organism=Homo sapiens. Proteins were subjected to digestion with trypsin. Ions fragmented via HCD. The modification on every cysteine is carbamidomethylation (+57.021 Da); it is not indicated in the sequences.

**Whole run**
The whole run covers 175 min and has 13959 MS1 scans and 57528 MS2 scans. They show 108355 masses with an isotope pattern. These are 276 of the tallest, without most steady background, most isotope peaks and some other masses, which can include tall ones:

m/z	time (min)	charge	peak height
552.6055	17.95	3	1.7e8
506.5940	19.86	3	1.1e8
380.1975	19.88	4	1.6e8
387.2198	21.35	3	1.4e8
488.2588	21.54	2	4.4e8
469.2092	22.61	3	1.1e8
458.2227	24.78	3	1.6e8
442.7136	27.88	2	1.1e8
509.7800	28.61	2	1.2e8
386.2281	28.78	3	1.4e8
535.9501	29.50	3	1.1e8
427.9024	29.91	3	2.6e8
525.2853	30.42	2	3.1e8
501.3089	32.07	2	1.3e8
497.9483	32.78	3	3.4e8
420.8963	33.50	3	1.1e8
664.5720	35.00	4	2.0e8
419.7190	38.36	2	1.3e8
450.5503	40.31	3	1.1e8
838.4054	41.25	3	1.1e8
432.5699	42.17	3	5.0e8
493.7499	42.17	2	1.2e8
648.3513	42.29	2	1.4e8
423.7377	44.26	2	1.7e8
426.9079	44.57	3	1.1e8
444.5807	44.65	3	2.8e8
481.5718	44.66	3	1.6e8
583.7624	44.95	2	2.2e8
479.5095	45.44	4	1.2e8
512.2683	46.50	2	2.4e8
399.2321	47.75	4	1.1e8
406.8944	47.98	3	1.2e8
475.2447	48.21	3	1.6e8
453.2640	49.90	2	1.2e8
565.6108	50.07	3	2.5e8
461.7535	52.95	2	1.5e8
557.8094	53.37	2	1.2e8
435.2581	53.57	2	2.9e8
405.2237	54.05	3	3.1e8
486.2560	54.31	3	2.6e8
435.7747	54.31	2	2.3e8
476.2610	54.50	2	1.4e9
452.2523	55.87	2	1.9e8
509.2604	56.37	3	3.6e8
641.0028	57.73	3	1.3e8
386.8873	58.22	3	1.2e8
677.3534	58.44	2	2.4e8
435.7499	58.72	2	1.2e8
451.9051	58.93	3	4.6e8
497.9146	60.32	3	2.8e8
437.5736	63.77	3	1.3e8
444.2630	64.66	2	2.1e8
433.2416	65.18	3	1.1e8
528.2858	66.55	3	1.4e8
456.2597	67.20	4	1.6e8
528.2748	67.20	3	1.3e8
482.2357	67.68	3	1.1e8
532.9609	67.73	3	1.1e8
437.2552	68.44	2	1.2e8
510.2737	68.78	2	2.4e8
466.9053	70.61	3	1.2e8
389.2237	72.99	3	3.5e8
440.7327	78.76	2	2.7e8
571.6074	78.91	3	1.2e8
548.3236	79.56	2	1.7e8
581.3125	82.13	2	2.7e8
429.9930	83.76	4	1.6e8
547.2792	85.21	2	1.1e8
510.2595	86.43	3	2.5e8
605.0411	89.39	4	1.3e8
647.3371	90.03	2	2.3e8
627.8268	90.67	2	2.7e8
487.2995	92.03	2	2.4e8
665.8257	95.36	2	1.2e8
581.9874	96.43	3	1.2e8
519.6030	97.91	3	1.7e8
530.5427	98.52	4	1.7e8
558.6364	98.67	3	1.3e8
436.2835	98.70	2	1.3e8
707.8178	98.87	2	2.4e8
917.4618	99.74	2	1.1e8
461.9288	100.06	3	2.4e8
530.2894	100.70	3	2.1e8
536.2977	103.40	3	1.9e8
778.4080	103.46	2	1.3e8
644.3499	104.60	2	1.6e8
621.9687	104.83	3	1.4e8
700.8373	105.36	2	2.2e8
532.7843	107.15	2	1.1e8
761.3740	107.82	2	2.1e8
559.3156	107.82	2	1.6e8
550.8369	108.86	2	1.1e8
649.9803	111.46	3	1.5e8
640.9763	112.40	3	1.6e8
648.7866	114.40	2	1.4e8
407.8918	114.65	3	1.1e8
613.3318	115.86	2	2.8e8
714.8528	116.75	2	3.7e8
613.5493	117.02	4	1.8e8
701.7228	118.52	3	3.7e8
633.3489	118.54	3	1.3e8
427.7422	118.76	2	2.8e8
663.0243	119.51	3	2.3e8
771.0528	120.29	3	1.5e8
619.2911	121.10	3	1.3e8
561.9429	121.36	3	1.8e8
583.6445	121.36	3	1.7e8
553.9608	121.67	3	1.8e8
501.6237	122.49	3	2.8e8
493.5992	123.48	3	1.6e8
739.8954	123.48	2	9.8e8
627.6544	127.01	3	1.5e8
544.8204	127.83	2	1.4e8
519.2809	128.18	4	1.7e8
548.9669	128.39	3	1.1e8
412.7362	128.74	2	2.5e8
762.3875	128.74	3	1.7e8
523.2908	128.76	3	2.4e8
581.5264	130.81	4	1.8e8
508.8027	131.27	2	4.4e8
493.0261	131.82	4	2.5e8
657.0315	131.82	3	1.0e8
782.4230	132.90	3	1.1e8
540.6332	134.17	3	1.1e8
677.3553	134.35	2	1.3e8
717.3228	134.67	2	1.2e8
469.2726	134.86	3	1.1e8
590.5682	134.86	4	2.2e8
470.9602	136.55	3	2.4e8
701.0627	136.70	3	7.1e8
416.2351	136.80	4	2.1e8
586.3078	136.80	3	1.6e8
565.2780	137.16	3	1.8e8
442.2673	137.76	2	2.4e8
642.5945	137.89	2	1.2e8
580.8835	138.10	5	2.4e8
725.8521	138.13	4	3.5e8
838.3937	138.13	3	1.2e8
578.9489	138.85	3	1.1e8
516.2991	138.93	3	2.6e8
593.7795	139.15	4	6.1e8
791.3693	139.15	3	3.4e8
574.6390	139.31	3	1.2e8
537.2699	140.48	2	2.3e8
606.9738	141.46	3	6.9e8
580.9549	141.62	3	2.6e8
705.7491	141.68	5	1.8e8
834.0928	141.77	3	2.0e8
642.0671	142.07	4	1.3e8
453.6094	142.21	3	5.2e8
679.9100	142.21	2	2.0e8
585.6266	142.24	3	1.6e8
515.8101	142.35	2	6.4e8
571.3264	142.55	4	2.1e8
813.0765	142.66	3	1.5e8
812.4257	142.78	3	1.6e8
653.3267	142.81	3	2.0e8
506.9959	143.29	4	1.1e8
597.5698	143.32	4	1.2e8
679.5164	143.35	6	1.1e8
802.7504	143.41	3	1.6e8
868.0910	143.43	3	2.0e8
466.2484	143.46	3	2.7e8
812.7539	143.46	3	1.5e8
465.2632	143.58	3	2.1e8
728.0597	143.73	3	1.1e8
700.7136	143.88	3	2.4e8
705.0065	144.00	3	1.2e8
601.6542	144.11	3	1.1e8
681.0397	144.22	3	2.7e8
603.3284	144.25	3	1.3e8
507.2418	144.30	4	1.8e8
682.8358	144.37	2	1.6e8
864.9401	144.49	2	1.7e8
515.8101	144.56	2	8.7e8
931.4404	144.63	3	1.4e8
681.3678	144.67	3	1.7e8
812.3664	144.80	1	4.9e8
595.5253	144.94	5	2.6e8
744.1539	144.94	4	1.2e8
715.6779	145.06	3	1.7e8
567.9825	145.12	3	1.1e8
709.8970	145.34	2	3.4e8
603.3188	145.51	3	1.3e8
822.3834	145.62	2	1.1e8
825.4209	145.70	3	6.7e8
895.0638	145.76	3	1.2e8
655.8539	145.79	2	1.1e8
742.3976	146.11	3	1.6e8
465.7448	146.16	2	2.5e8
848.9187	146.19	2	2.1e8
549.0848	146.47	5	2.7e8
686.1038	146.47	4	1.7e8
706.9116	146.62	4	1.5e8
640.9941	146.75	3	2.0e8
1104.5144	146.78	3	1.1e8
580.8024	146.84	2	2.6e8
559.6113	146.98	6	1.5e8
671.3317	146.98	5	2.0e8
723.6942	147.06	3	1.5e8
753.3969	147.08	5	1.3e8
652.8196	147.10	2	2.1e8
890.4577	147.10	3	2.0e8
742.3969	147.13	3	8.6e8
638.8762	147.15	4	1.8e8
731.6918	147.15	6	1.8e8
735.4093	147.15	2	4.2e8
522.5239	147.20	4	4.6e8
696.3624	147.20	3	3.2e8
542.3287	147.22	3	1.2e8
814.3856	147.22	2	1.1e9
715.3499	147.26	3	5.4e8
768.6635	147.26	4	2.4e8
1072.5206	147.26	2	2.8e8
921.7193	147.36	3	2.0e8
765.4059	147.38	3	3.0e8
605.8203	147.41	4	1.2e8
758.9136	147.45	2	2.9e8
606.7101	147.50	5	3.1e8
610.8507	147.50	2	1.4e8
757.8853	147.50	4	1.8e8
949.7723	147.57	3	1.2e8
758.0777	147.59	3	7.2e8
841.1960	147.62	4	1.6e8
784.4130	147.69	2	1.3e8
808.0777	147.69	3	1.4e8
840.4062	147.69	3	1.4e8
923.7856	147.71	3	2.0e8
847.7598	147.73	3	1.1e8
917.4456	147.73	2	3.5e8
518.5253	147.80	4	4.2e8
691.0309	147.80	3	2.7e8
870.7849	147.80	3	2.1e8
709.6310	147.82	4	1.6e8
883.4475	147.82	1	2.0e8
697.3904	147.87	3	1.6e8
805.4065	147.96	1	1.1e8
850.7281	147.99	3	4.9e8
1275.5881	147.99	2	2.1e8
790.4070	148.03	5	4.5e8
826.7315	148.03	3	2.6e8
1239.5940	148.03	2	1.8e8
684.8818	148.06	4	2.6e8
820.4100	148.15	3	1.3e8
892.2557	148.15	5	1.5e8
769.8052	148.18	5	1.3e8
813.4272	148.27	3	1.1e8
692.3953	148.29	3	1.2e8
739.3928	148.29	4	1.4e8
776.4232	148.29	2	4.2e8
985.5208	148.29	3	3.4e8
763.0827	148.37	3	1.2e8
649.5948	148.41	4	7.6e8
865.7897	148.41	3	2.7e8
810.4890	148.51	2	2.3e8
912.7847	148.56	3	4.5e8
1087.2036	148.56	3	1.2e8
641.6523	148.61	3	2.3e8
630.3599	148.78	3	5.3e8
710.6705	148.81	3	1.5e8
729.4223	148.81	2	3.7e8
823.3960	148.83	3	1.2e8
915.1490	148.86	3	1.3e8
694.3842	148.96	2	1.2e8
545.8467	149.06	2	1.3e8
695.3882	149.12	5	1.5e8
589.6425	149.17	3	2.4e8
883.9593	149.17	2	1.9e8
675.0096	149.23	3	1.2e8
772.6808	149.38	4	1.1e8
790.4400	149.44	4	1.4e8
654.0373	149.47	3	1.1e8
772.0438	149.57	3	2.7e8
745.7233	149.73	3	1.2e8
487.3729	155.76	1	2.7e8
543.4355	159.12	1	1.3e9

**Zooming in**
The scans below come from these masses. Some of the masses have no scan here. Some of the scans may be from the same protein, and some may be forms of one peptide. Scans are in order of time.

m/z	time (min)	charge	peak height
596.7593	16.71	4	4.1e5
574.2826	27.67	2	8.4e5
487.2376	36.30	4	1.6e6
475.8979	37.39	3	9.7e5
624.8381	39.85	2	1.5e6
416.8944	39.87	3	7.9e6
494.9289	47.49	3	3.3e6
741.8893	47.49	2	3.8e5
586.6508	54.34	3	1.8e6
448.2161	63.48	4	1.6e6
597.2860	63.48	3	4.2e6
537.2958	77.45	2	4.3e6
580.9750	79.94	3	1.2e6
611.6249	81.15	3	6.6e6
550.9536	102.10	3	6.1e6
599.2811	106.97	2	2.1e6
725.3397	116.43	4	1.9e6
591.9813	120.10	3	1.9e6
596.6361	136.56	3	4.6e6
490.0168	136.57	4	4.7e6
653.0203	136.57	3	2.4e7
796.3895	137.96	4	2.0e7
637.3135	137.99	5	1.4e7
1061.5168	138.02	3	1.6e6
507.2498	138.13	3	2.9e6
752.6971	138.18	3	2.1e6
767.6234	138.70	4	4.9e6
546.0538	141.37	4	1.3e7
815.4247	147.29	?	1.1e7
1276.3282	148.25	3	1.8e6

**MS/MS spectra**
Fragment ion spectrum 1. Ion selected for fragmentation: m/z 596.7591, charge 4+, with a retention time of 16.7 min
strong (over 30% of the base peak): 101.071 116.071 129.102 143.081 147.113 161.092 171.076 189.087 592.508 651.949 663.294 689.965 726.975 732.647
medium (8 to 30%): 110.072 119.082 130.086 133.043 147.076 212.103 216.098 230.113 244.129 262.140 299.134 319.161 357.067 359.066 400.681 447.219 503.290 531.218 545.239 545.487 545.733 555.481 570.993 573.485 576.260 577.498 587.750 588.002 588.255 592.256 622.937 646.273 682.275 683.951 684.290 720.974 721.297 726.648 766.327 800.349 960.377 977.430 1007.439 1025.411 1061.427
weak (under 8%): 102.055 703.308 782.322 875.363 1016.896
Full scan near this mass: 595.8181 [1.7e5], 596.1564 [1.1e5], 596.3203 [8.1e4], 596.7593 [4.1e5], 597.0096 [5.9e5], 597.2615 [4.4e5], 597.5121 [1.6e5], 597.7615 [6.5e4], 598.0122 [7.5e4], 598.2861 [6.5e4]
Call: STQNSFRAESSQTCHSEQGDK
Probability: 0.99
Competing matches: -
Source protein: ATP-dependent DNA helicase Q1 (RECQL, P46063)
Fragment assignments:
ion	m/z
y1+	147.113
y2+	262.140
y3+	319.161
y4+	447.219
y5+	576.260
y6+	663.294
y7+	800.349
y7++	400.681
y8+	960.377
y9+	1061.427
y9++	531.218
y12++	682.275
y14++	782.322
y16+++	622.937
y17++	977.430
y17+++	651.949
y18+++	689.965
y19+++	732.647
y20+++	766.327
b2+	189.087
y1-H2O+	129.102
y1-NH3+	130.086
y2-H2O+	244.129
y6-NH3+	646.273
b2-H2O+	171.076
b3-H2O+	299.134
a2+	161.092
p-H2O++++	592.256
p-NH3++++	592.508
internal TQ-H2O	212.103
internal SQ	216.098
internal TQ	230.113
immonium Q	101.071
immonium E	102.055
immonium H	110.072
immonium C(cam)	133.043

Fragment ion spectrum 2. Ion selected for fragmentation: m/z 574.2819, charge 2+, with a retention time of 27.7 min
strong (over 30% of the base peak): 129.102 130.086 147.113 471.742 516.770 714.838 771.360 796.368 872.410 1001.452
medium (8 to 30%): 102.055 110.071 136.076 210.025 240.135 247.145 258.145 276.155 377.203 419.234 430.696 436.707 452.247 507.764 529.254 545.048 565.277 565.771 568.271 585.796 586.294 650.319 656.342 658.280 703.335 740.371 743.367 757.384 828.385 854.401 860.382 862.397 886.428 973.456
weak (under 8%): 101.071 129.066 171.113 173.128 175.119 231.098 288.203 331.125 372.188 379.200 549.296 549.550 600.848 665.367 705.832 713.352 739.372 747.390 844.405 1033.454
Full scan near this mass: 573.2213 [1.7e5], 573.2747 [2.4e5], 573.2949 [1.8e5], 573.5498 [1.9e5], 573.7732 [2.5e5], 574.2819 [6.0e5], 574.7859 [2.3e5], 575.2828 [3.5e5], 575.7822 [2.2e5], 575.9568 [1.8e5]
Call: DEREAGITEK
Probability: 0.99
Competing matches: -
Source protein: Triosephosphate isomerase (TPI1, P60174)
Fragment assignments:
ion	m/z
y1+	147.113
y2+	276.155
y3+	377.203
y7+	747.390
y8++	452.247
y9++	516.770
b6+	658.280
b7+	771.360
b8+	872.410
b8++	436.707
b9+	1001.452
y1-H2O+	129.102
y1-NH3+	130.086
y2-H2O+	258.145
y9-H2O++	507.764
b8-H2O+	854.401
a7+	743.367
a9+	973.456
p-H2O++	565.277
p-NH3++	565.771
internal AG-CO	101.071
internal AG	129.066
internal GI	171.113
internal TE	231.098
immonium E	102.055

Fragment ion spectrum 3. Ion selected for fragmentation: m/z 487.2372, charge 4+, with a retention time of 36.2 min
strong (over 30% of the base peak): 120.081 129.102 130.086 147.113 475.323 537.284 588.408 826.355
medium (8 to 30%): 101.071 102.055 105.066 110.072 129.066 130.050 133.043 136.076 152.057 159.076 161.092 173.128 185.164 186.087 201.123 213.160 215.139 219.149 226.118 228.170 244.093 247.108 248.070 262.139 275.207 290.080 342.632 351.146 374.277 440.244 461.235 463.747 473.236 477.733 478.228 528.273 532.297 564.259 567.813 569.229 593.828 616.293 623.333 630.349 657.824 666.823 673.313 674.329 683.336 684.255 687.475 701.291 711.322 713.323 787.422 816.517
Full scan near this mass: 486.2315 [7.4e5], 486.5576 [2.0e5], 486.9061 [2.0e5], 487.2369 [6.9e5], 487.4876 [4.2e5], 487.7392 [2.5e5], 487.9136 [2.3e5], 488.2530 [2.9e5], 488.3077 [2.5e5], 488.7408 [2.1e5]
Call: STHNEDQASCEVLTVKK
Probability: 0.99
Competing matches: -
Source protein: Protein phosphatase 1H (PPM1H, Q9ULR3)
Fragment assignments:
ion	m/z
y1+	147.113
y2+	275.207
y3+	374.277
y4+	475.323
y5+	588.408
y6+	687.475
y7+	816.517
y9++	532.297
y10++	567.813
b5+	569.229
b6+	684.255
b6++	342.632
y1-H2O+	129.102
y1-NH3+	130.086
y11-NH3++	623.333
a2+	161.092
immonium Q	101.071
immonium E	102.055
immonium H	110.072
immonium C(cam)	133.043

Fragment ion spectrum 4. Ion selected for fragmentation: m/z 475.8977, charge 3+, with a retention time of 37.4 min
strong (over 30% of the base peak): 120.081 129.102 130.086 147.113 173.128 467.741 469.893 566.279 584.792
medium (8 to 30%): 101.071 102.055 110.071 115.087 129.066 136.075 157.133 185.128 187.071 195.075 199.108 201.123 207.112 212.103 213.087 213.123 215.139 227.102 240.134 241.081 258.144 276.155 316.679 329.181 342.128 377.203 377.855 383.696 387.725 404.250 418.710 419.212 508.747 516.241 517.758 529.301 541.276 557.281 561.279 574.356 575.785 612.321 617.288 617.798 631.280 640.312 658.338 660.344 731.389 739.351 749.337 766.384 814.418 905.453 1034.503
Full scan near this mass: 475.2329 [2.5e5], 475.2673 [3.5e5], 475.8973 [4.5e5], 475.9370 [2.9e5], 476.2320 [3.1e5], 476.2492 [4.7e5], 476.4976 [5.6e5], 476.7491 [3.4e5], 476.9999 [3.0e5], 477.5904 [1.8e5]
Call: QESFCRLQTEK
Probability: 0.99
Competing matches: -
Source protein: GRIP1-associated protein 1 (GRIPAP1, Q4V328)
Fragment assignments:
ion	m/z
y1+	147.113
y2+	276.155
y3+	377.203
y6++	387.725
y7++	467.741
y8++	541.276
y9++	584.792
y1-H2O+	129.102
y1-NH3+	130.086
y2-H2O+	258.144
y9-H2O++	575.785
y10-H2O++	640.312
b2-NH3+	241.081
b8-H2O++	516.241
b10-H2O++	631.280
a1+	101.071
p-H2O+++	469.893
immonium E	102.055
immonium F	120.081

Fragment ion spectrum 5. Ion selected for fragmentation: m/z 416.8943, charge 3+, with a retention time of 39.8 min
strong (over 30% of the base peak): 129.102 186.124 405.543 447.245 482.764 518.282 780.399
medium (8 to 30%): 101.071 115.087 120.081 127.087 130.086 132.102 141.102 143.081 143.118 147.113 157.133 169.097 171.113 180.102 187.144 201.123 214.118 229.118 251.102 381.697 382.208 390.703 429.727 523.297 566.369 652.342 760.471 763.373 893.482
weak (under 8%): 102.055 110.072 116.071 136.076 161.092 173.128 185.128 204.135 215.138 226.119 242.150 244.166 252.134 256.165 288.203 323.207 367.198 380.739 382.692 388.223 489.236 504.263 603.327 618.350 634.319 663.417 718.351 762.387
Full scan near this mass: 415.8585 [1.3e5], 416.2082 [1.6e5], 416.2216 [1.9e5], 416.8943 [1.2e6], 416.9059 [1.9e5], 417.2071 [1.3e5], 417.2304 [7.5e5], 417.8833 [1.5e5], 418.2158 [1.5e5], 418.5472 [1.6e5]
Call: NVAALQERYGK
Probability: 0.99
Competing matches: -
Source protein: GRIP1-associated protein 1 (GRIPAP1, Q4V328)
Fragment assignments:
ion	m/z
y1+	147.113
y2+	204.135
y3+	367.198
y4+	523.297
y5+	652.342
y6+	780.399
y6++	390.703
y7+	893.482
y7++	447.245
y8++	482.764
y9++	518.282
b2+	214.118
y1-H2O+	129.102
y1-NH3+	130.086
y6-H2O+	762.387
y6-NH3+	763.373
y6-H2O++	381.697
a2+	186.124
internal AA-CO	115.087
internal AA	143.081
internal VA-CO	143.118
internal AL-CO	157.133
internal VA	171.113
internal AL	185.128
internal LQ	242.150
internal AAL	256.165
immonium Q	101.071
immonium E	102.055
immonium Y	136.076

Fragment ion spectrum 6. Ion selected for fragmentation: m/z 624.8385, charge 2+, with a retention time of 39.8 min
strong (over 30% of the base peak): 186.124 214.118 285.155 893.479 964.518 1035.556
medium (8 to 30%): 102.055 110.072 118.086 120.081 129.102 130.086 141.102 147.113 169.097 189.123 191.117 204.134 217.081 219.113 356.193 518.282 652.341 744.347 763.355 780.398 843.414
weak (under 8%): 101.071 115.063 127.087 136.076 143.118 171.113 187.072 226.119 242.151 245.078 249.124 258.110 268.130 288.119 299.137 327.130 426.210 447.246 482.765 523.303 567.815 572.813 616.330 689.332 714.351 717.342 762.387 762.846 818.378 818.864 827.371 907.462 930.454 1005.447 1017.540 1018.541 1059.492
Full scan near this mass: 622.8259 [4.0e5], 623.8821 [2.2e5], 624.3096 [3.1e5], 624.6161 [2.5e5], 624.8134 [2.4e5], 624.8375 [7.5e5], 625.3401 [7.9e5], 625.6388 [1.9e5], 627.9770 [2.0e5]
The same neutral mass as scan 5, at another charge and at about the same time. The peaks in common include that scan's y2+, y4+, y5+, y6+, y7+, y7++, y8++ and y9++.
Call: NVAALQERYGK
Probability: 0.99
Competing matches: -
Source protein: GRIP1-associated protein 1 (GRIPAP1, Q4V328)
Fragment assignments:
ion	m/z
y1+	147.113
y2+	204.134
y4+	523.303
y5+	652.341
y6+	780.398
y7+	893.479
y7++	447.246
y8+	964.518
y8++	482.765
y9+	1035.556
y9++	518.282
y10++	567.815
b2+	214.118
b3+	285.155
b4+	356.193
y1-H2O+	129.102
y1-NH3+	130.086
y6-H2O+	762.387
y9-H2O+	1017.540
b3-NH3+	268.130
a2+	186.124
p-NH3++	616.330
internal VA-CO	143.118
internal VA	171.113
internal LQ	242.151
internal QE	258.110
immonium Q	101.071
immonium E	102.055
immonium Y	136.076
y9-H2O+ isotope	1018.541

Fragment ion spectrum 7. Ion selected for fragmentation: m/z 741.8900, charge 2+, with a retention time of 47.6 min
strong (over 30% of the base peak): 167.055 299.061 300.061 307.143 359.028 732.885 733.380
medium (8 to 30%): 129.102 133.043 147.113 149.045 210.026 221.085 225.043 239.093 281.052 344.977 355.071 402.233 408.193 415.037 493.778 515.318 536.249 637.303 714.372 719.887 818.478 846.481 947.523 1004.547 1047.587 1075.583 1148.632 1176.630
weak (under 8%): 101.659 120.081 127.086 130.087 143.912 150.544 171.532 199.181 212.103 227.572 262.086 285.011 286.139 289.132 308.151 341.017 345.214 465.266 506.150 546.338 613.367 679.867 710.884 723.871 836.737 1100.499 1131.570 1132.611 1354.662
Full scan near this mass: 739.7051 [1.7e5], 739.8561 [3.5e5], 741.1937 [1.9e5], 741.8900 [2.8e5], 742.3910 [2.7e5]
Call: RIIYGGSVTGATCK
Probability: 0.99
Competing matches: -
Source protein: Triosephosphate isomerase (TPI1, P60174)
Fragment assignments:
ion	m/z
y1+	147.113
y2+	307.143
y3+	408.193
y5+	536.249
y6+	637.303
y11+	1100.499
b4+	546.338
b8+	846.481
b9+	947.523
b10+	1004.547
b11+	1075.583
b12+	1176.630
y1-H2O+	129.102
y1-NH3+	130.087
y2-H2O+	289.132
b9-H2O++	465.266
b10-H2O++	493.778
a11+	1047.587
a12+	1148.632
p-H2O++	732.885
p-NH3++	733.380
immonium C(cam)	133.043

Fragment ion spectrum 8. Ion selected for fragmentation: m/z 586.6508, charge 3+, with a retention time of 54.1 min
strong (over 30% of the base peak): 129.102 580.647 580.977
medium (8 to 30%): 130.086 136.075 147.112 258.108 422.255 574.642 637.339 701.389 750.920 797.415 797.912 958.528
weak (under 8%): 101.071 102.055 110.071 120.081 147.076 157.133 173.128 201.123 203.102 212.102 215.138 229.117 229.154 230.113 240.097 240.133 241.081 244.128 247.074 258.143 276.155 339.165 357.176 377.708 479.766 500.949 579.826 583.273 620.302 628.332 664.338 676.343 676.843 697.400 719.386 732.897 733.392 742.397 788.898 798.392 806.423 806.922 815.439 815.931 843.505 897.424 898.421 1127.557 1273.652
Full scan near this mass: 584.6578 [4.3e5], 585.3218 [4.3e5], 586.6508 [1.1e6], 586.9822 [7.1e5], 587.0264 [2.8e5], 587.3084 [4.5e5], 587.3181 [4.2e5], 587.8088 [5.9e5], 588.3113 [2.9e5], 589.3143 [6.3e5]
Call: QEVKDTVDGQRILEK
Probability: 0.99
Competing matches: -
Source protein: GRIP1-associated protein 1 (GRIPAP1, Q4V328)
Fragment assignments:
ion	m/z
y1+	147.112
y2+	276.155
y7+	843.505
y7++	422.255
y8+	958.528
y8++	479.766
y10++	579.826
y11++	637.339
y12++	701.389
y13++	750.920
y13+++	500.949
y14++	815.439
b2+	258.108
b3+	357.176
b14++	806.423
y1-H2O+	129.102
y1-NH3+	130.086
y2-H2O+	258.143
y11-H2O++	628.332
y14-NH3++	806.922
b2-H2O+	240.097
b2-NH3+	241.081
b3-H2O+	339.165
b5-NH3+	583.273
b8-H2O+	897.424
b11-NH3++	620.302
b12-H2O++	676.343
b12-NH3++	676.843
b13-H2O++	732.897
b14-H2O++	797.415
b14-NH3++	797.912
a1+	101.071
a2+	230.113
p-H2O+++	580.647
p-NH3+++	580.977
internal TV-CO	173.128
internal TV	201.123
internal EV	229.117
internal KD	244.128
immonium E	102.055
b13-H2O++ isotope	733.392

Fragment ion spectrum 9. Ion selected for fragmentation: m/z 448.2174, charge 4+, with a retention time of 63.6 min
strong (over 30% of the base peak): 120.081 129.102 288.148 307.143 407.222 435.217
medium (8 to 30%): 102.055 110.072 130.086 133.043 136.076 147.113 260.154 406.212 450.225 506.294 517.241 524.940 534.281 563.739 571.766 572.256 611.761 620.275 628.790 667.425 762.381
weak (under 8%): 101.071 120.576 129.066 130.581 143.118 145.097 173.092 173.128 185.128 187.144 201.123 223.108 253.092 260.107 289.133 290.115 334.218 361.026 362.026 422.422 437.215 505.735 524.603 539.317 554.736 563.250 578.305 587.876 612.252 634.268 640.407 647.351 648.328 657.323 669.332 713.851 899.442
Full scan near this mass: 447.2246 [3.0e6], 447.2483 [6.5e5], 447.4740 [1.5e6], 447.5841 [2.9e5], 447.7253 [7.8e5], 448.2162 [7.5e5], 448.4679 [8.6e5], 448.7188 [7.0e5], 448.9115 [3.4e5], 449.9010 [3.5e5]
Call: RMFVNNEHDLQVCK
Probability: 0.99
Competing matches: -
Source protein: AP2-associated protein kinase 1 (AAK1, Q2M2I8)
Fragment assignments:
ion	m/z
y1+	147.113
y2+	307.143
y3+	406.212
y5+	647.351
y7+	899.442
y7++	450.225
y9++	571.766
b2+	288.148
b3+	435.217
b4+	534.281
b5+	648.328
b6+	762.381
b9++	572.256
b10++	628.790
y1-H2O+	129.102
y1-NH3+	130.086
y2-H2O+	289.133
y2-NH3+	290.115
y4-NH3+	517.241
b8-H2O++	505.735
b9-H2O++	563.250
b9-NH3++	563.739
b10-NH3++	620.275
a2+	260.154
a3+	407.222
a4+	506.294
internal HD	253.092
internal VC	260.107
immonium Q	101.071
immonium E	102.055
immonium H	110.072
immonium F	120.081
immonium C(cam)	133.043

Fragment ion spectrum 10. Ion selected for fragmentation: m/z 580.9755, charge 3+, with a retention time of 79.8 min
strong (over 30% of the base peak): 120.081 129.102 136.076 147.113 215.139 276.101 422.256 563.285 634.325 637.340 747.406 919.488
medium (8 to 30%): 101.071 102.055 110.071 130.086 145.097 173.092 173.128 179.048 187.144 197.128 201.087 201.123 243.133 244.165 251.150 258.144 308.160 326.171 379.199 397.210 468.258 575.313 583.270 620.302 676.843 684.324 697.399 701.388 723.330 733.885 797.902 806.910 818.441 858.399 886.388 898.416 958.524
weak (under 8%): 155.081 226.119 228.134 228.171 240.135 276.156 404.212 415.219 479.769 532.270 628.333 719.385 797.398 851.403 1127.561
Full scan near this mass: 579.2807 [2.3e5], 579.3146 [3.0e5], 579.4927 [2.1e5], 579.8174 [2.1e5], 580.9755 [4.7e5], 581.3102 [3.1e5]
Against scan 8, the neutral mass is about 17.03 Da lighter. Shared peaks include that scan's y1+, y2+, y7++, y8+, y8++, y11++ and y12++. Shifted by that mass, divided by the ion's charge: scan 8's b14++ to 797.902.
Call: [Gln->pyro-Glu]-QEVKDTVDGQRILEK
Probability: 0.99
Competing matches: -
Source protein: GRIP1-associated protein 1 (GRIPAP1, Q4V328)
Fragment assignments:
ion	m/z
y1+	147.113
y2+	276.156
y7++	422.256
y8+	958.524
y8++	479.769
y11++	637.340
y12++	701.388
b5+	583.270
b6+	684.324
b8+	898.416
b11++	620.302
b12++	676.843
b14++	797.902
y1-H2O+	129.102
y1-NH3+	130.086
y2-H2O+	258.144
y11-H2O++	628.333
immonium Q	101.071
immonium E	102.055
Further peaks fit a co-eluting peptide: EITALAPSTMK/2 at m/z 581.31, with b2+ 243.133, y3+ 379.199, b4+ 415.219, y5+ 563.285, y6+ 634.325, y7+ 747.406, y8+ 818.441, y9+ 919.488

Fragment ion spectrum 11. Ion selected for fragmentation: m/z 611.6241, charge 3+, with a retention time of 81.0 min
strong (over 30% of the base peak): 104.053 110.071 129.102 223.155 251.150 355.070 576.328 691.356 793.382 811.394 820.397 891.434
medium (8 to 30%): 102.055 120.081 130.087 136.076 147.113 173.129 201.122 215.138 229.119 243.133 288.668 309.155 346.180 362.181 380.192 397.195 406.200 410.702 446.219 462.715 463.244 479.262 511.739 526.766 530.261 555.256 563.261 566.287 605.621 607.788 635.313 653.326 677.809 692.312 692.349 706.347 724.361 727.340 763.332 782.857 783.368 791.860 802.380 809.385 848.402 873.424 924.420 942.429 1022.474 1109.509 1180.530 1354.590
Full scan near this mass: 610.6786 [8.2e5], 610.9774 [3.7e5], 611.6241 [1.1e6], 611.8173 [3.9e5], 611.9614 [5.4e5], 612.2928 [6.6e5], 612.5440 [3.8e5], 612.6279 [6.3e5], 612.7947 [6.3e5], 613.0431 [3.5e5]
Call: HLEVSSASMAEDLCRK
Probability: 0.99
Competing matches: -
Source protein: GRIP1-associated protein 1 (GRIPAP1, Q4V328)
Fragment assignments:
ion	m/z
y1+	147.113
y3+	463.244
y4+	576.328
y4++	288.668
y5+	691.356
y5++	346.180
y6+	820.397
y6++	410.702
y7+	891.434
y7++	446.219
y8+	1022.474
y8++	511.739
y9+	1109.509
y9++	555.256
y12++	677.809
y13++	727.340
y14++	791.860
y15++	848.402
b2+	251.150
b3+	380.192
b4+	479.262
b5+	566.287
b6+	653.326
b7+	724.361
b8+	811.394
b8++	406.200
b9+	942.429
y1-H2O+	129.102
y1-NH3+	130.087
y6-H2O+	802.380
y7-H2O+	873.424
y14-H2O++	782.857
b3-H2O+	362.181
b6-H2O+	635.313
b7-H2O+	706.347
b8-H2O+	793.382
b8-H2O++	397.195
b9-H2O+	924.420
b9-H2O++	462.715
a2+	223.155
p-H2O+++	605.621
internal EV-CO	201.122
internal LE-CO	215.138
internal EV	229.119
internal LE	243.133
immonium E	102.055
immonium M	104.053
immonium H	110.071

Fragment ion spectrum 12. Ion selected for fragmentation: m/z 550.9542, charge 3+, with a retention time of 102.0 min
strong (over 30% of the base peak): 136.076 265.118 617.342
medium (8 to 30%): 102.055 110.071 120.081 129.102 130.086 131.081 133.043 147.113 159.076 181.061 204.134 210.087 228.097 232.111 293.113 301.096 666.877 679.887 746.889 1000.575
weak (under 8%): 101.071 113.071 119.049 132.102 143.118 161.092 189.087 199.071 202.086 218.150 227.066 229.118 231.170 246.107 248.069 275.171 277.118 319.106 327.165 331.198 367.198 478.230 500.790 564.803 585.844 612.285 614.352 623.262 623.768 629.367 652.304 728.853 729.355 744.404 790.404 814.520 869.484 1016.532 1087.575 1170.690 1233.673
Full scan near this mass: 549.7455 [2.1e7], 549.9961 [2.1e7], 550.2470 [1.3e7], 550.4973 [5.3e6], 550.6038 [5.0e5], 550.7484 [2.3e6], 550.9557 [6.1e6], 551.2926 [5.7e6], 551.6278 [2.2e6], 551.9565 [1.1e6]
Call: ASCVPVYRAVMAAGAK
Probability: 0.90
Competing matches: -
Source protein: Sarcosine dehydrogenase, mitochondrial (SARDH, Q9UL12)
Fragment assignments:
ion	m/z
y1+	147.113
y2+	218.150
y3+	275.171
y12+	1233.673
y12++	617.342
y13++	666.877
y14++	746.889
y15++	790.404
b2+	159.076
b3+	319.106
y1-H2O+	129.102
y1-NH3+	130.086
b3-H2O+	301.096
a2+	131.081
internal SC	248.069
immonium C(cam)	133.043
immonium Y	136.076

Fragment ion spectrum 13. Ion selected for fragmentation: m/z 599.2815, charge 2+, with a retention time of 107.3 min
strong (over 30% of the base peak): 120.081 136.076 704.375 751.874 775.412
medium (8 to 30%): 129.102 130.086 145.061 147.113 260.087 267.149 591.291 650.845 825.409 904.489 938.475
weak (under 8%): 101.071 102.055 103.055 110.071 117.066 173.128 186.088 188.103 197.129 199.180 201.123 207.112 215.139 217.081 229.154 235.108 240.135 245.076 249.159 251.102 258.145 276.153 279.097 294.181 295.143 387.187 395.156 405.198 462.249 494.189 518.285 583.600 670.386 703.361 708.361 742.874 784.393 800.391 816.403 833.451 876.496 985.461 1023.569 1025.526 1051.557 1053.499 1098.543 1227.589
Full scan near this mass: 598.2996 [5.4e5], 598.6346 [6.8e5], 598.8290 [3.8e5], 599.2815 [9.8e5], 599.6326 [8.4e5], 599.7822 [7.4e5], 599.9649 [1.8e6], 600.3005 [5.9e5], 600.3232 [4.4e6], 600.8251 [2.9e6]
Call: SGDYALERMGV
Probability: 0.99
Competing matches: -
Source protein: Sarcosine dehydrogenase, mitochondrial (SARDH, Q9UL12)
Fragment assignments:
ion	m/z
y4+	462.249
y5+	591.291
y6+	704.375
y7+	775.412
y8+	938.475
y9+	1053.499
b2+	145.061
b3+	260.087
b5+	494.189
a2+	117.066
immonium E	102.055
immonium Y	136.076

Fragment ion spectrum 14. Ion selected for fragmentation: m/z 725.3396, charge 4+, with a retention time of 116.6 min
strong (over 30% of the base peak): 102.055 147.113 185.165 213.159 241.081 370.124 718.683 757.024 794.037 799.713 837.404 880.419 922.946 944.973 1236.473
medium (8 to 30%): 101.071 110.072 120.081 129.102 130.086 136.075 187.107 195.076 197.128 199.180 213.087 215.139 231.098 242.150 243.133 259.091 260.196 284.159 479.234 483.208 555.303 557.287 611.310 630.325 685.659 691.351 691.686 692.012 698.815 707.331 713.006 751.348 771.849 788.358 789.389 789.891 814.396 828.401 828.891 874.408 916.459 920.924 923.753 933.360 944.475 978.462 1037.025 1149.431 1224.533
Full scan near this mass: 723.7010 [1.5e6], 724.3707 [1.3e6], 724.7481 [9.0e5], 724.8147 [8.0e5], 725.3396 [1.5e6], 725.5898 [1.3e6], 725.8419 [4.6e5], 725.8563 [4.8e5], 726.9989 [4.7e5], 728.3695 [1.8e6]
Call: EEELQDVRDQLEQAQEERDCHLK with an M+1 precursor
Probability: 0.99
Competing matches: -
Source protein: GRIP1-associated protein 1 (GRIPAP1, Q4V328)
Fragment assignments:
ion	m/z
y1+	147.113
y2+	260.196
y4+	557.287
y7++	479.234
y11++	707.331
y12++	771.849
y16+++	685.659
y17+++	718.683
y18+++	757.024
y19+++	799.713
y20+++	837.404
y21+++	880.419
b2+	259.091
y1-H2O+	129.102
y1-NH3+	130.086
y11-NH3++	698.815
b2-H2O+	241.081
b3-H2O+	370.124
b4-H2O+	483.208
a1+	102.055
a2+	231.098
internal EL-CO	215.139
internal LQ	242.150
internal EL	243.133
immonium Q	101.071
immonium H	110.072

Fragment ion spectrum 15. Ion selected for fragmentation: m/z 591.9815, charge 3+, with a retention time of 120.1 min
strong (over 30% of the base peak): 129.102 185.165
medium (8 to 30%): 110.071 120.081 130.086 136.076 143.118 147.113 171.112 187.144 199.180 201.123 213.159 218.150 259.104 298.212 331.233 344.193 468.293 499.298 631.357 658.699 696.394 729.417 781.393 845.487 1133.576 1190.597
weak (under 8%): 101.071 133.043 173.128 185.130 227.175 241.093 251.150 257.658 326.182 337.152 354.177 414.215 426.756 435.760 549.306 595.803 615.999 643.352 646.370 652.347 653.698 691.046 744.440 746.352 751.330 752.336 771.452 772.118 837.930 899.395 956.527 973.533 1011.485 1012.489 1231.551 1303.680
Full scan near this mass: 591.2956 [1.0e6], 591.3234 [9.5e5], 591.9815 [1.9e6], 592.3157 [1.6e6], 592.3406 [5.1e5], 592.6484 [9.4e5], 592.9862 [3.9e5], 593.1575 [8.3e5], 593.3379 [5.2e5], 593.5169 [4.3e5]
Call: VIGGGSLGCQTLYHLAK
Probability: 0.99
Competing matches: -
Source protein: Sarcosine dehydrogenase, mitochondrial (SARDH, Q9UL12)
Fragment assignments:
ion	m/z
y1+	147.113
y2+	218.150
y3+	331.233
y4+	468.293
y5+	631.357
y6+	744.440
y7+	845.487
y9+	1133.576
y10+	1190.597
y10++	595.803
y11+	1303.680
y11++	652.347
y15++	781.393
y16++	837.930
b2+	213.159
y1-H2O+	129.102
y1-NH3+	130.086
y2-NH3+	201.123
y8-NH3+	956.527
b11-H2O+	1012.489
a2+	185.165
internal IG-CO	143.118
internal IG	171.112
internal LA	185.130
internal HL	251.150
internal GGGS	259.104
internal LYH	414.215
immonium Q	101.071
immonium H	110.071
immonium C(cam)	133.043
immonium Y	136.076

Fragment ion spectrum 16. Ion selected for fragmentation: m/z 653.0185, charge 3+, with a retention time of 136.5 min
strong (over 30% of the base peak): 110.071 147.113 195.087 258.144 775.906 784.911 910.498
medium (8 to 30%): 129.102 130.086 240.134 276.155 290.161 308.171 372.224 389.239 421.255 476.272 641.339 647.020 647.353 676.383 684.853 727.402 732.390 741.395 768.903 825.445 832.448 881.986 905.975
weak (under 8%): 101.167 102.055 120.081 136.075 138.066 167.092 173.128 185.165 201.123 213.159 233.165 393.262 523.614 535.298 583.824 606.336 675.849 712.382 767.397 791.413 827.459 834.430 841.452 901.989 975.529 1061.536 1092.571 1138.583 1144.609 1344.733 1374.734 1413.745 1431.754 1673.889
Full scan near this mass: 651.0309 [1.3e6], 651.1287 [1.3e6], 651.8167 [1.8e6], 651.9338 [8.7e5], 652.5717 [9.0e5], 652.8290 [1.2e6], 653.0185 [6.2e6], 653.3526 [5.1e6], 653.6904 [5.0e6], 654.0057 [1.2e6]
Call: HGLINAGYRAIDSLSIEK
Probability: 0.99
Competing matches: -
Source protein: Sarcosine dehydrogenase, mitochondrial (SARDH, Q9UL12)
Fragment assignments:
ion	m/z
y1+	147.113
y2+	276.155
y3+	389.239
y4+	476.272
y6+	676.383
y7+	791.413
y9+	975.529
y14++	768.903
y15++	825.445
y16++	881.986
y17++	910.498
b2+	195.087
b3+	308.171
b4+	421.255
b5+	535.298
b6+	606.336
b11++	583.824
b12++	641.339
b13++	684.853
b14++	741.395
b15++	784.911
b16++	841.452
b17++	905.975
y1-H2O+	129.102
y1-NH3+	130.086
y2-H2O+	258.144
y17-NH3++	901.989
b3-H2O+	290.161
b13-H2O++	675.849
b14-H2O++	732.390
b15-H2O++	775.906
b16-H2O++	832.448
a2+	167.092
a4+	393.262
p-H2O+++	647.020
internal SL-CO	173.128
internal SL	201.123
immonium E	102.055
immonium H	110.071
immonium Y	136.075
p-H2O+++ isotope	647.353

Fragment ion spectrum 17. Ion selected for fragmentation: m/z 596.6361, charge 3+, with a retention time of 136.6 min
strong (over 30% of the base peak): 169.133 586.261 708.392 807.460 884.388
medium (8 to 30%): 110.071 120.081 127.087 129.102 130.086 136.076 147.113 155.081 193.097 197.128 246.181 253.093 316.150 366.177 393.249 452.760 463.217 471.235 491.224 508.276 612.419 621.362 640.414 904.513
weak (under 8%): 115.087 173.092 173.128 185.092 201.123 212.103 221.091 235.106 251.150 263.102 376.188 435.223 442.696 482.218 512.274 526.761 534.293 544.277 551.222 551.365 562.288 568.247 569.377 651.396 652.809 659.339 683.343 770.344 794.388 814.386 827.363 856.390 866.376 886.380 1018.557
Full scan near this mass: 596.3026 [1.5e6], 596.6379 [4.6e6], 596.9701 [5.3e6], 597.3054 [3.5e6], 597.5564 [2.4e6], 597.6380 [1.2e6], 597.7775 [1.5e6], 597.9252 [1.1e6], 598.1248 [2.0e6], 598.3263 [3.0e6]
Call: GYIHDPSGGPVSLDFVK
Probability: 0.99
Competing matches: -
Source protein: Sarcosine dehydrogenase, mitochondrial (SARDH, Q9UL12)
Fragment assignments:
ion	m/z
y1+	147.113
y2+	246.181
y3+	393.249
y3++	197.128
y4+	508.276
y5+	621.362
y6+	708.392
y7+	807.460
y8+	904.513
y8++	452.760
y10+	1018.557
y13++	659.339
b2+	221.091
b4+	471.235
b5+	586.261
b7+	770.344
b8+	827.363
b9+	884.388
b9++	442.696
b10++	491.224
y1-H2O+	129.102
y1-NH3+	130.086
b5-H2O+	568.247
b9-H2O+	866.376
b10-H2O++	482.218
a2+	193.097
a9+	856.390
internal GP-CO	127.087
internal GP	155.081
internal SL-CO	173.128
internal PS	185.092
internal SL	201.123
internal GGP	212.103
internal DF-CO	235.106
internal IH	251.150
internal HD	253.093
internal DF	263.102
internal SLD	316.150
internal IHD	366.177
internal LDF	376.188
internal SLDF	463.217
internal PVSLD	512.274
immonium H	110.071
immonium F	120.081
immonium Y	136.076

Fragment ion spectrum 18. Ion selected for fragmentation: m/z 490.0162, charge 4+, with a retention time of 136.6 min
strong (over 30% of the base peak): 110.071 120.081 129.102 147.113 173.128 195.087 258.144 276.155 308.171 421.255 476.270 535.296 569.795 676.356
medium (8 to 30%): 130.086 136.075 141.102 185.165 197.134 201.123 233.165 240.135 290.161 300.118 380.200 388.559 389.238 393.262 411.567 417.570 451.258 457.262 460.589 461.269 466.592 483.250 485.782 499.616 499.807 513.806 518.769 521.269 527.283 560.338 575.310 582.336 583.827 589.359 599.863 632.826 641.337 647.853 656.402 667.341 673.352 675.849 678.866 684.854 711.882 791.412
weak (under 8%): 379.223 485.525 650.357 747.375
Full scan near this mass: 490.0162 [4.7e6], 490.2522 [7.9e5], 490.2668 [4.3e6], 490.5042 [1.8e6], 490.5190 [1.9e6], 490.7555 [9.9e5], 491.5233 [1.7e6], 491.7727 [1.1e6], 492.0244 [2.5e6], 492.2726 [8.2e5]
The same neutral mass as scan 16, in a different charge state and at about the same time. The peaks in common include that scan's b11++, b12++, b13++, y1+, y2+, y3+, y4+ and y7+.
Call: HGLINAGYRAIDSLSIEK
Probability: 0.99
Competing matches: -
Source protein: Sarcosine dehydrogenase, mitochondrial (SARDH, Q9UL12)
Fragment assignments:
ion	m/z
y1+	147.113
y2+	276.155
y3+	389.238
y4+	476.270
y5+	589.359
y7+	791.412
y11++	647.853
y13++	711.882
b2+	195.087
b3+	308.171
b4+	421.255
b5+	535.296
b10++	527.283
b11++	583.827
b12++	641.337
b13++	684.854
y1-H2O+	129.102
y1-NH3+	130.086
y2-H2O+	258.144
b3-H2O+	290.161
b9-NH3++	483.250
b10-NH3++	518.769
b11-NH3++	575.310
b12-NH3++	632.826
b13-H2O++	675.849
a4+	393.262
internal SL-CO	173.128
internal SL	201.123
immonium H	110.071
immonium Y	136.075

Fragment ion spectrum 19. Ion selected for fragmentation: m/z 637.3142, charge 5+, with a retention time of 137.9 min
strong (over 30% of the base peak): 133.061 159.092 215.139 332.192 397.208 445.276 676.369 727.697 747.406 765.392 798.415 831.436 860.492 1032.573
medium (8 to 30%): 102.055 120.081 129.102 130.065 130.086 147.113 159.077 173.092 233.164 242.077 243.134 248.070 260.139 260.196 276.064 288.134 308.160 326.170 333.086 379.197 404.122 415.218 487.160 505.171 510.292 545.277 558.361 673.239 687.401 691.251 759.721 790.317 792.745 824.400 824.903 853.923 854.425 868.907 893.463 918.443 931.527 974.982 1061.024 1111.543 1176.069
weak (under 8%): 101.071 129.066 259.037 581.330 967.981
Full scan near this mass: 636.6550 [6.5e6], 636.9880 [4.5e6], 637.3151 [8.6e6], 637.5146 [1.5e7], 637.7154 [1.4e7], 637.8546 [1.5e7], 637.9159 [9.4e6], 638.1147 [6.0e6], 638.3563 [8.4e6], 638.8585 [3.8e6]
Call: DCGATWVVLGHSERRHVFGESDELIGQK
Probability: 0.90
Competing matches: -
Source protein: Triosephosphate isomerase (TPI1, P60174)
Fragment assignments:
ion	m/z
y1+	147.113
y3+	332.192
y4+	445.276
y5+	558.361
y6+	687.401
y19+++	727.697
y20+++	765.392
y21+++	798.415
y22+++	831.436
y23+++	893.463
b2+	276.064
b3+	333.086
b4+	404.122
b5+	505.171
b6+	691.251
b7+	790.317
y1-H2O+	129.102
y1-NH3+	130.086
b5-H2O+	487.160
b6-H2O+	673.239
a2+	248.070
internal GA	129.066
internal AT	173.092
internal EL-CO	215.139
internal EL	243.134
internal TW-CO	260.139
internal TW	288.134
immonium Q	101.071
immonium E	102.055
immonium F	120.081
immonium W	159.092

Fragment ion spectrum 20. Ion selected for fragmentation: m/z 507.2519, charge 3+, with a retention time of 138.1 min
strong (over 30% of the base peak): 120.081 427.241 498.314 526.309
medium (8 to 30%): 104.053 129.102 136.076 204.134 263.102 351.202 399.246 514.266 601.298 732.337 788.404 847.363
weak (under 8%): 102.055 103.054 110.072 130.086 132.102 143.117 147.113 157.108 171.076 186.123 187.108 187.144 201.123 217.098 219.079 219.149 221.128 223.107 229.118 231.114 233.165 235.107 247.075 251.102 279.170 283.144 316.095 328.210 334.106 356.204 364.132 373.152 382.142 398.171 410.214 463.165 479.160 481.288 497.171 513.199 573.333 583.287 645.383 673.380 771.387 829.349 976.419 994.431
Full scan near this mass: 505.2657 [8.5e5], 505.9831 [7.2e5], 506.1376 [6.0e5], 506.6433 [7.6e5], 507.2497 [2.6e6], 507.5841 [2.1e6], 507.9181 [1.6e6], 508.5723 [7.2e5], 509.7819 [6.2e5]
Call: RGAAAVFDMSYFGK
Probability: 0.99
Competing matches: -
Source protein: Sarcosine dehydrogenase, mitochondrial (SARDH, Q9UL12)
Fragment assignments:
ion	m/z
y1+	147.113
y2+	204.134
y3+	351.202
y4+	514.266
y5+	601.298
y6+	732.337
y7+	847.363
y8+	994.431
b4+	356.204
b5+	427.241
b6+	526.309
b7+	673.380
b8+	788.404
y1-H2O+	129.102
y1-NH3+	130.086
y2-H2O+	186.123
y2-NH3+	187.108
y5-H2O+	583.287
y7-H2O+	829.349
y8-H2O+	976.419
b5-NH3+	410.214
a4+	328.210
a5+	399.246
a6+	498.314
a7+	645.383
internal MS	219.079
internal SY-CO	223.107
internal FD-CO	235.107
internal DM	247.075
internal SY	251.102
internal FD	263.102
internal DMS-H2O	316.095
internal DMS	334.106
internal MSY-H2O	364.132
internal MSY	382.142
internal SYF	398.171
internal DMSY	497.171
immonium M	104.053
immonium F	120.081
immonium Y	136.076

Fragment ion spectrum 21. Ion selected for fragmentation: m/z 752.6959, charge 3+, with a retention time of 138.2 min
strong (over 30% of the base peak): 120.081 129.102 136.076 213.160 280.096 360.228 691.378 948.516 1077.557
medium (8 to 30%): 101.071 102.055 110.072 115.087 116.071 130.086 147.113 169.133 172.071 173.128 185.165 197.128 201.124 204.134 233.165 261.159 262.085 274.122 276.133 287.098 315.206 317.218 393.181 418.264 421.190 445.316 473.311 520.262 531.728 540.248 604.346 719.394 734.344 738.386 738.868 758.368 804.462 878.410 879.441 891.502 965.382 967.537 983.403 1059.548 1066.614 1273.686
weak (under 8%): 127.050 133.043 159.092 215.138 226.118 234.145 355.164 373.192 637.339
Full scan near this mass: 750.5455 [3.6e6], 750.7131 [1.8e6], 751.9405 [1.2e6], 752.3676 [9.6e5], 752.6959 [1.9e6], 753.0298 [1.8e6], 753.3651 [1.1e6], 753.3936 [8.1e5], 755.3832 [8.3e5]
Call: GNDIDEHTTPVEGSLSWTLGK
Probability: 0.99
Competing matches: -
Source protein: Aminomethyltransferase, mitochondrial (AMT, P48728)
Fragment assignments:
ion	m/z
y1+	147.113
y2+	204.134
y3+	317.218
y4+	418.264
y5+	604.346
y6+	691.378
y7+	804.462
y8+	891.502
y9+	948.516
y10+	1077.557
y12+	1273.686
y12++	637.339
y14++	738.386
b2+	172.071
b3+	287.098
b9+	983.403
y1-H2O+	129.102
y1-NH3+	130.086
y4-NH3++	201.124
y10-H2O+	1059.548
b10-H2O++	531.728
immonium E	102.055
immonium H	110.072
immonium W	159.092

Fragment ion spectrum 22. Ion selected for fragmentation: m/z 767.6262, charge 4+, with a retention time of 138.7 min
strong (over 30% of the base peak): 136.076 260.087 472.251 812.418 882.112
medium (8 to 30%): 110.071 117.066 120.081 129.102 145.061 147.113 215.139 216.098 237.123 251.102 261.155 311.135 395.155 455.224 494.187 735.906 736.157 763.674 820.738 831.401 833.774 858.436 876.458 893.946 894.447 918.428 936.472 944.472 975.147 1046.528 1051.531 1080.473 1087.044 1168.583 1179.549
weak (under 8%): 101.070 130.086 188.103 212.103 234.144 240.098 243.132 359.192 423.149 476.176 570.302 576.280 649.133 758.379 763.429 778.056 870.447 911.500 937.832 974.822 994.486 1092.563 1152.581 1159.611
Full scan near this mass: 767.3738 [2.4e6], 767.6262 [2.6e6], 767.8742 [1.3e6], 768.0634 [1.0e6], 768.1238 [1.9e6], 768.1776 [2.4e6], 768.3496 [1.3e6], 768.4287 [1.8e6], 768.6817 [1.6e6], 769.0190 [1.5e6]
Call: SGDYALERMGVTYGAQAHLKSPFDPNNK with an M+1 precursor
Probability: 0.99
Competing matches: -
Source protein: Sarcosine dehydrogenase, mitochondrial (SARDH, Q9UL12)
Fragment assignments:
ion	m/z
y1+	147.113
y2+	261.155
y3++	188.103
y4+	472.251
y7+	831.401
y8+	918.428
y9+	1046.528
y10+	1159.611
y15++	812.418
y16++	893.946
y17++	944.472
y22+++	820.738
y23+++	858.436
y24+++	882.112
y25+++	936.472
y26+++	974.822
b2+	145.061
b3+	260.087
b4+	423.149
b5+	494.187
b10+	1080.473
b11+	1179.549
y1-H2O+	129.102
y1-NH3+	130.086
y4-NH3+	455.224
b5-H2O+	476.176
a2+	117.066
a4+	395.155
internal PN	212.103
internal LE-CO	215.139
internal LE	243.132
immonium Q	101.070
immonium H	110.071
immonium F	120.081
immonium Y	136.076
y16++ isotope	894.447

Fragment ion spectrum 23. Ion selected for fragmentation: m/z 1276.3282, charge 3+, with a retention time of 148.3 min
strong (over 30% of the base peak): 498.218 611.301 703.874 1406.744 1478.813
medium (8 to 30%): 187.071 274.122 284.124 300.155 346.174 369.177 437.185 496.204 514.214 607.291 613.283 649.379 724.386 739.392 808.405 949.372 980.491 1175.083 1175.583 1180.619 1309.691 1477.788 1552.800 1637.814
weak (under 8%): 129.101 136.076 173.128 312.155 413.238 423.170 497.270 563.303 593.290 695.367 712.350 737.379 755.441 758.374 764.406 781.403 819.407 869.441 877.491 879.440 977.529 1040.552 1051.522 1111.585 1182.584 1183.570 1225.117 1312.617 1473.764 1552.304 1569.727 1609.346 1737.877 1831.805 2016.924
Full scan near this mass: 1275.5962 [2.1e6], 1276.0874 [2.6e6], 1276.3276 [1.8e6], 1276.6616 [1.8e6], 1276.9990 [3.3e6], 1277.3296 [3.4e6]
Call: [Gln->pyro-Glu]-QSLGELIGTLNAAKVPADTEVVCAPPTAYIDFARQK
Probability: 0.90
Competing matches: -
Source protein: Triosephosphate isomerase (TPI1, P60174)
Fragment assignments:
ion	m/z
y5+	649.379
y6+	764.406
y7+	877.491
y8+	1040.552
y9+	1111.585
y11+	1309.691
y12+	1406.744
y12++	703.874
y13+	1477.788
y13++	739.392
y14+	1637.814
y14++	819.407
y21++	1175.083
y29++	1552.304
b3+	312.155
b4+	369.177
b5+	498.218
b6+	611.301
b7+	724.386
b8+	781.403
b12+	1180.619
b15+	1478.813
y1-H2O+	129.101
y12-NH3++	695.367
b6-H2O+	593.290
b10-H2O+	977.529
internal GE	187.071
internal PAD	284.124
internal LGE	300.155
internal LGEL	413.238
internal PADTE	514.214
internal PADTEV	613.283
immonium Y	136.076
y21++ isotope	1175.583
Further peaks fit a co-eluting peptide: LCYVALDFEQEMATAASSSSLEK/2 at m/z 1275.59, with b2+ 274.122, b3+ 437.185, y5+ 563.303, b5+ 607.291, y8+ 808.405, y9+ 879.440, y10+ 980.491, y11+ 1051.522

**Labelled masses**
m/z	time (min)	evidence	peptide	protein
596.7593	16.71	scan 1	STQNSFRAESSQTCHSEQGDK	RECQL
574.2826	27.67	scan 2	DEREAGITEK	TPI1
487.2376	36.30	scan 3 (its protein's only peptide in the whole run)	STHNEDQASCEVLTVKK	PPM1H (rests on one peptide)
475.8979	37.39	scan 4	QESFCRLQTEK	GRIPAP1
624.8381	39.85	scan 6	NVAALQERYGK	GRIPAP1
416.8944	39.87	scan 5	NVAALQERYGK	GRIPAP1
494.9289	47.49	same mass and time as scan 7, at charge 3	RIIYGGSVTGATCK	TPI1
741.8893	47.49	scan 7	RIIYGGSVTGATCK	TPI1
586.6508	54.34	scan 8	QEVKDTVDGQRILEK	GRIPAP1
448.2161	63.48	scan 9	RMFVNNEHDLQVCK	AAK1
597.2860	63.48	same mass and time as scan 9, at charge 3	RMFVNNEHDLQVCK	AAK1
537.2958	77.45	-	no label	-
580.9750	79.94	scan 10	[Gln->pyro-Glu]-QEVKDTVDGQRILEK	GRIPAP1
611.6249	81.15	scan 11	HLEVSSASMAEDLCRK	GRIPAP1
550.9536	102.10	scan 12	ASCVPVYRAVMAAGAK	SARDH
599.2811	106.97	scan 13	SGDYALERMGV	SARDH
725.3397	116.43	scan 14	EEELQDVRDQLEQAQEERDCHLK with an M+1 precursor	GRIPAP1
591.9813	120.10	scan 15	VIGGGSLGCQTLYHLAK	SARDH
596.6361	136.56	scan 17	GYIHDPSGGPVSLDFVK	SARDH
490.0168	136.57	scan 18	HGLINAGYRAIDSLSIEK	SARDH
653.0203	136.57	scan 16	HGLINAGYRAIDSLSIEK	SARDH
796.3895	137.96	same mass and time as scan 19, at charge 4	DCGATWVVLGHSERRHVFGESDELIGQK	TPI1
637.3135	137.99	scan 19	DCGATWVVLGHSERRHVFGESDELIGQK	TPI1
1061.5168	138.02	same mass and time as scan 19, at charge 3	DCGATWVVLGHSERRHVFGESDELIGQK	TPI1
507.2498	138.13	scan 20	RGAAAVFDMSYFGK	SARDH
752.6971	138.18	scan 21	GNDIDEHTTPVEGSLSWTLGK	AMT
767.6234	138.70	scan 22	SGDYALERMGVTYGAQAHLKSPFDPNNK with an M+1 precursor	SARDH
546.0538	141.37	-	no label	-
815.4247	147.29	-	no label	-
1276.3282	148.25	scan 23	[Gln->pyro-Glu]-QSLGELIGTLNAAKVPADTEVVCAPPTAYIDFARQK	TPI1

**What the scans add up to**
- Scans 2, 7, 19 and 23: 4 peptides of Triosephosphate isomerase (TPI1, P60174). These scans cover residues 20-55, 86-113, 133-142 and 206-219 of its 249 residues.
- Scans 4, 5, 6, 8, 10, 11 and 14: 5 peptides of GRIP1-associated protein 1 (GRIPAP1, Q4V328). These scans cover residues 150-160, 239-249, 562-584, 591-605 and 731-746 of its 841 residues.
- Scans 12, 13, 15, 16, 17, 18, 20 and 22: 7 peptides of Sarcosine dehydrogenase, mitochondrial (SARDH, Q9UL12). These scans cover residues 71-87, 565-578, 742-775 and 868-912 of its 918 residues.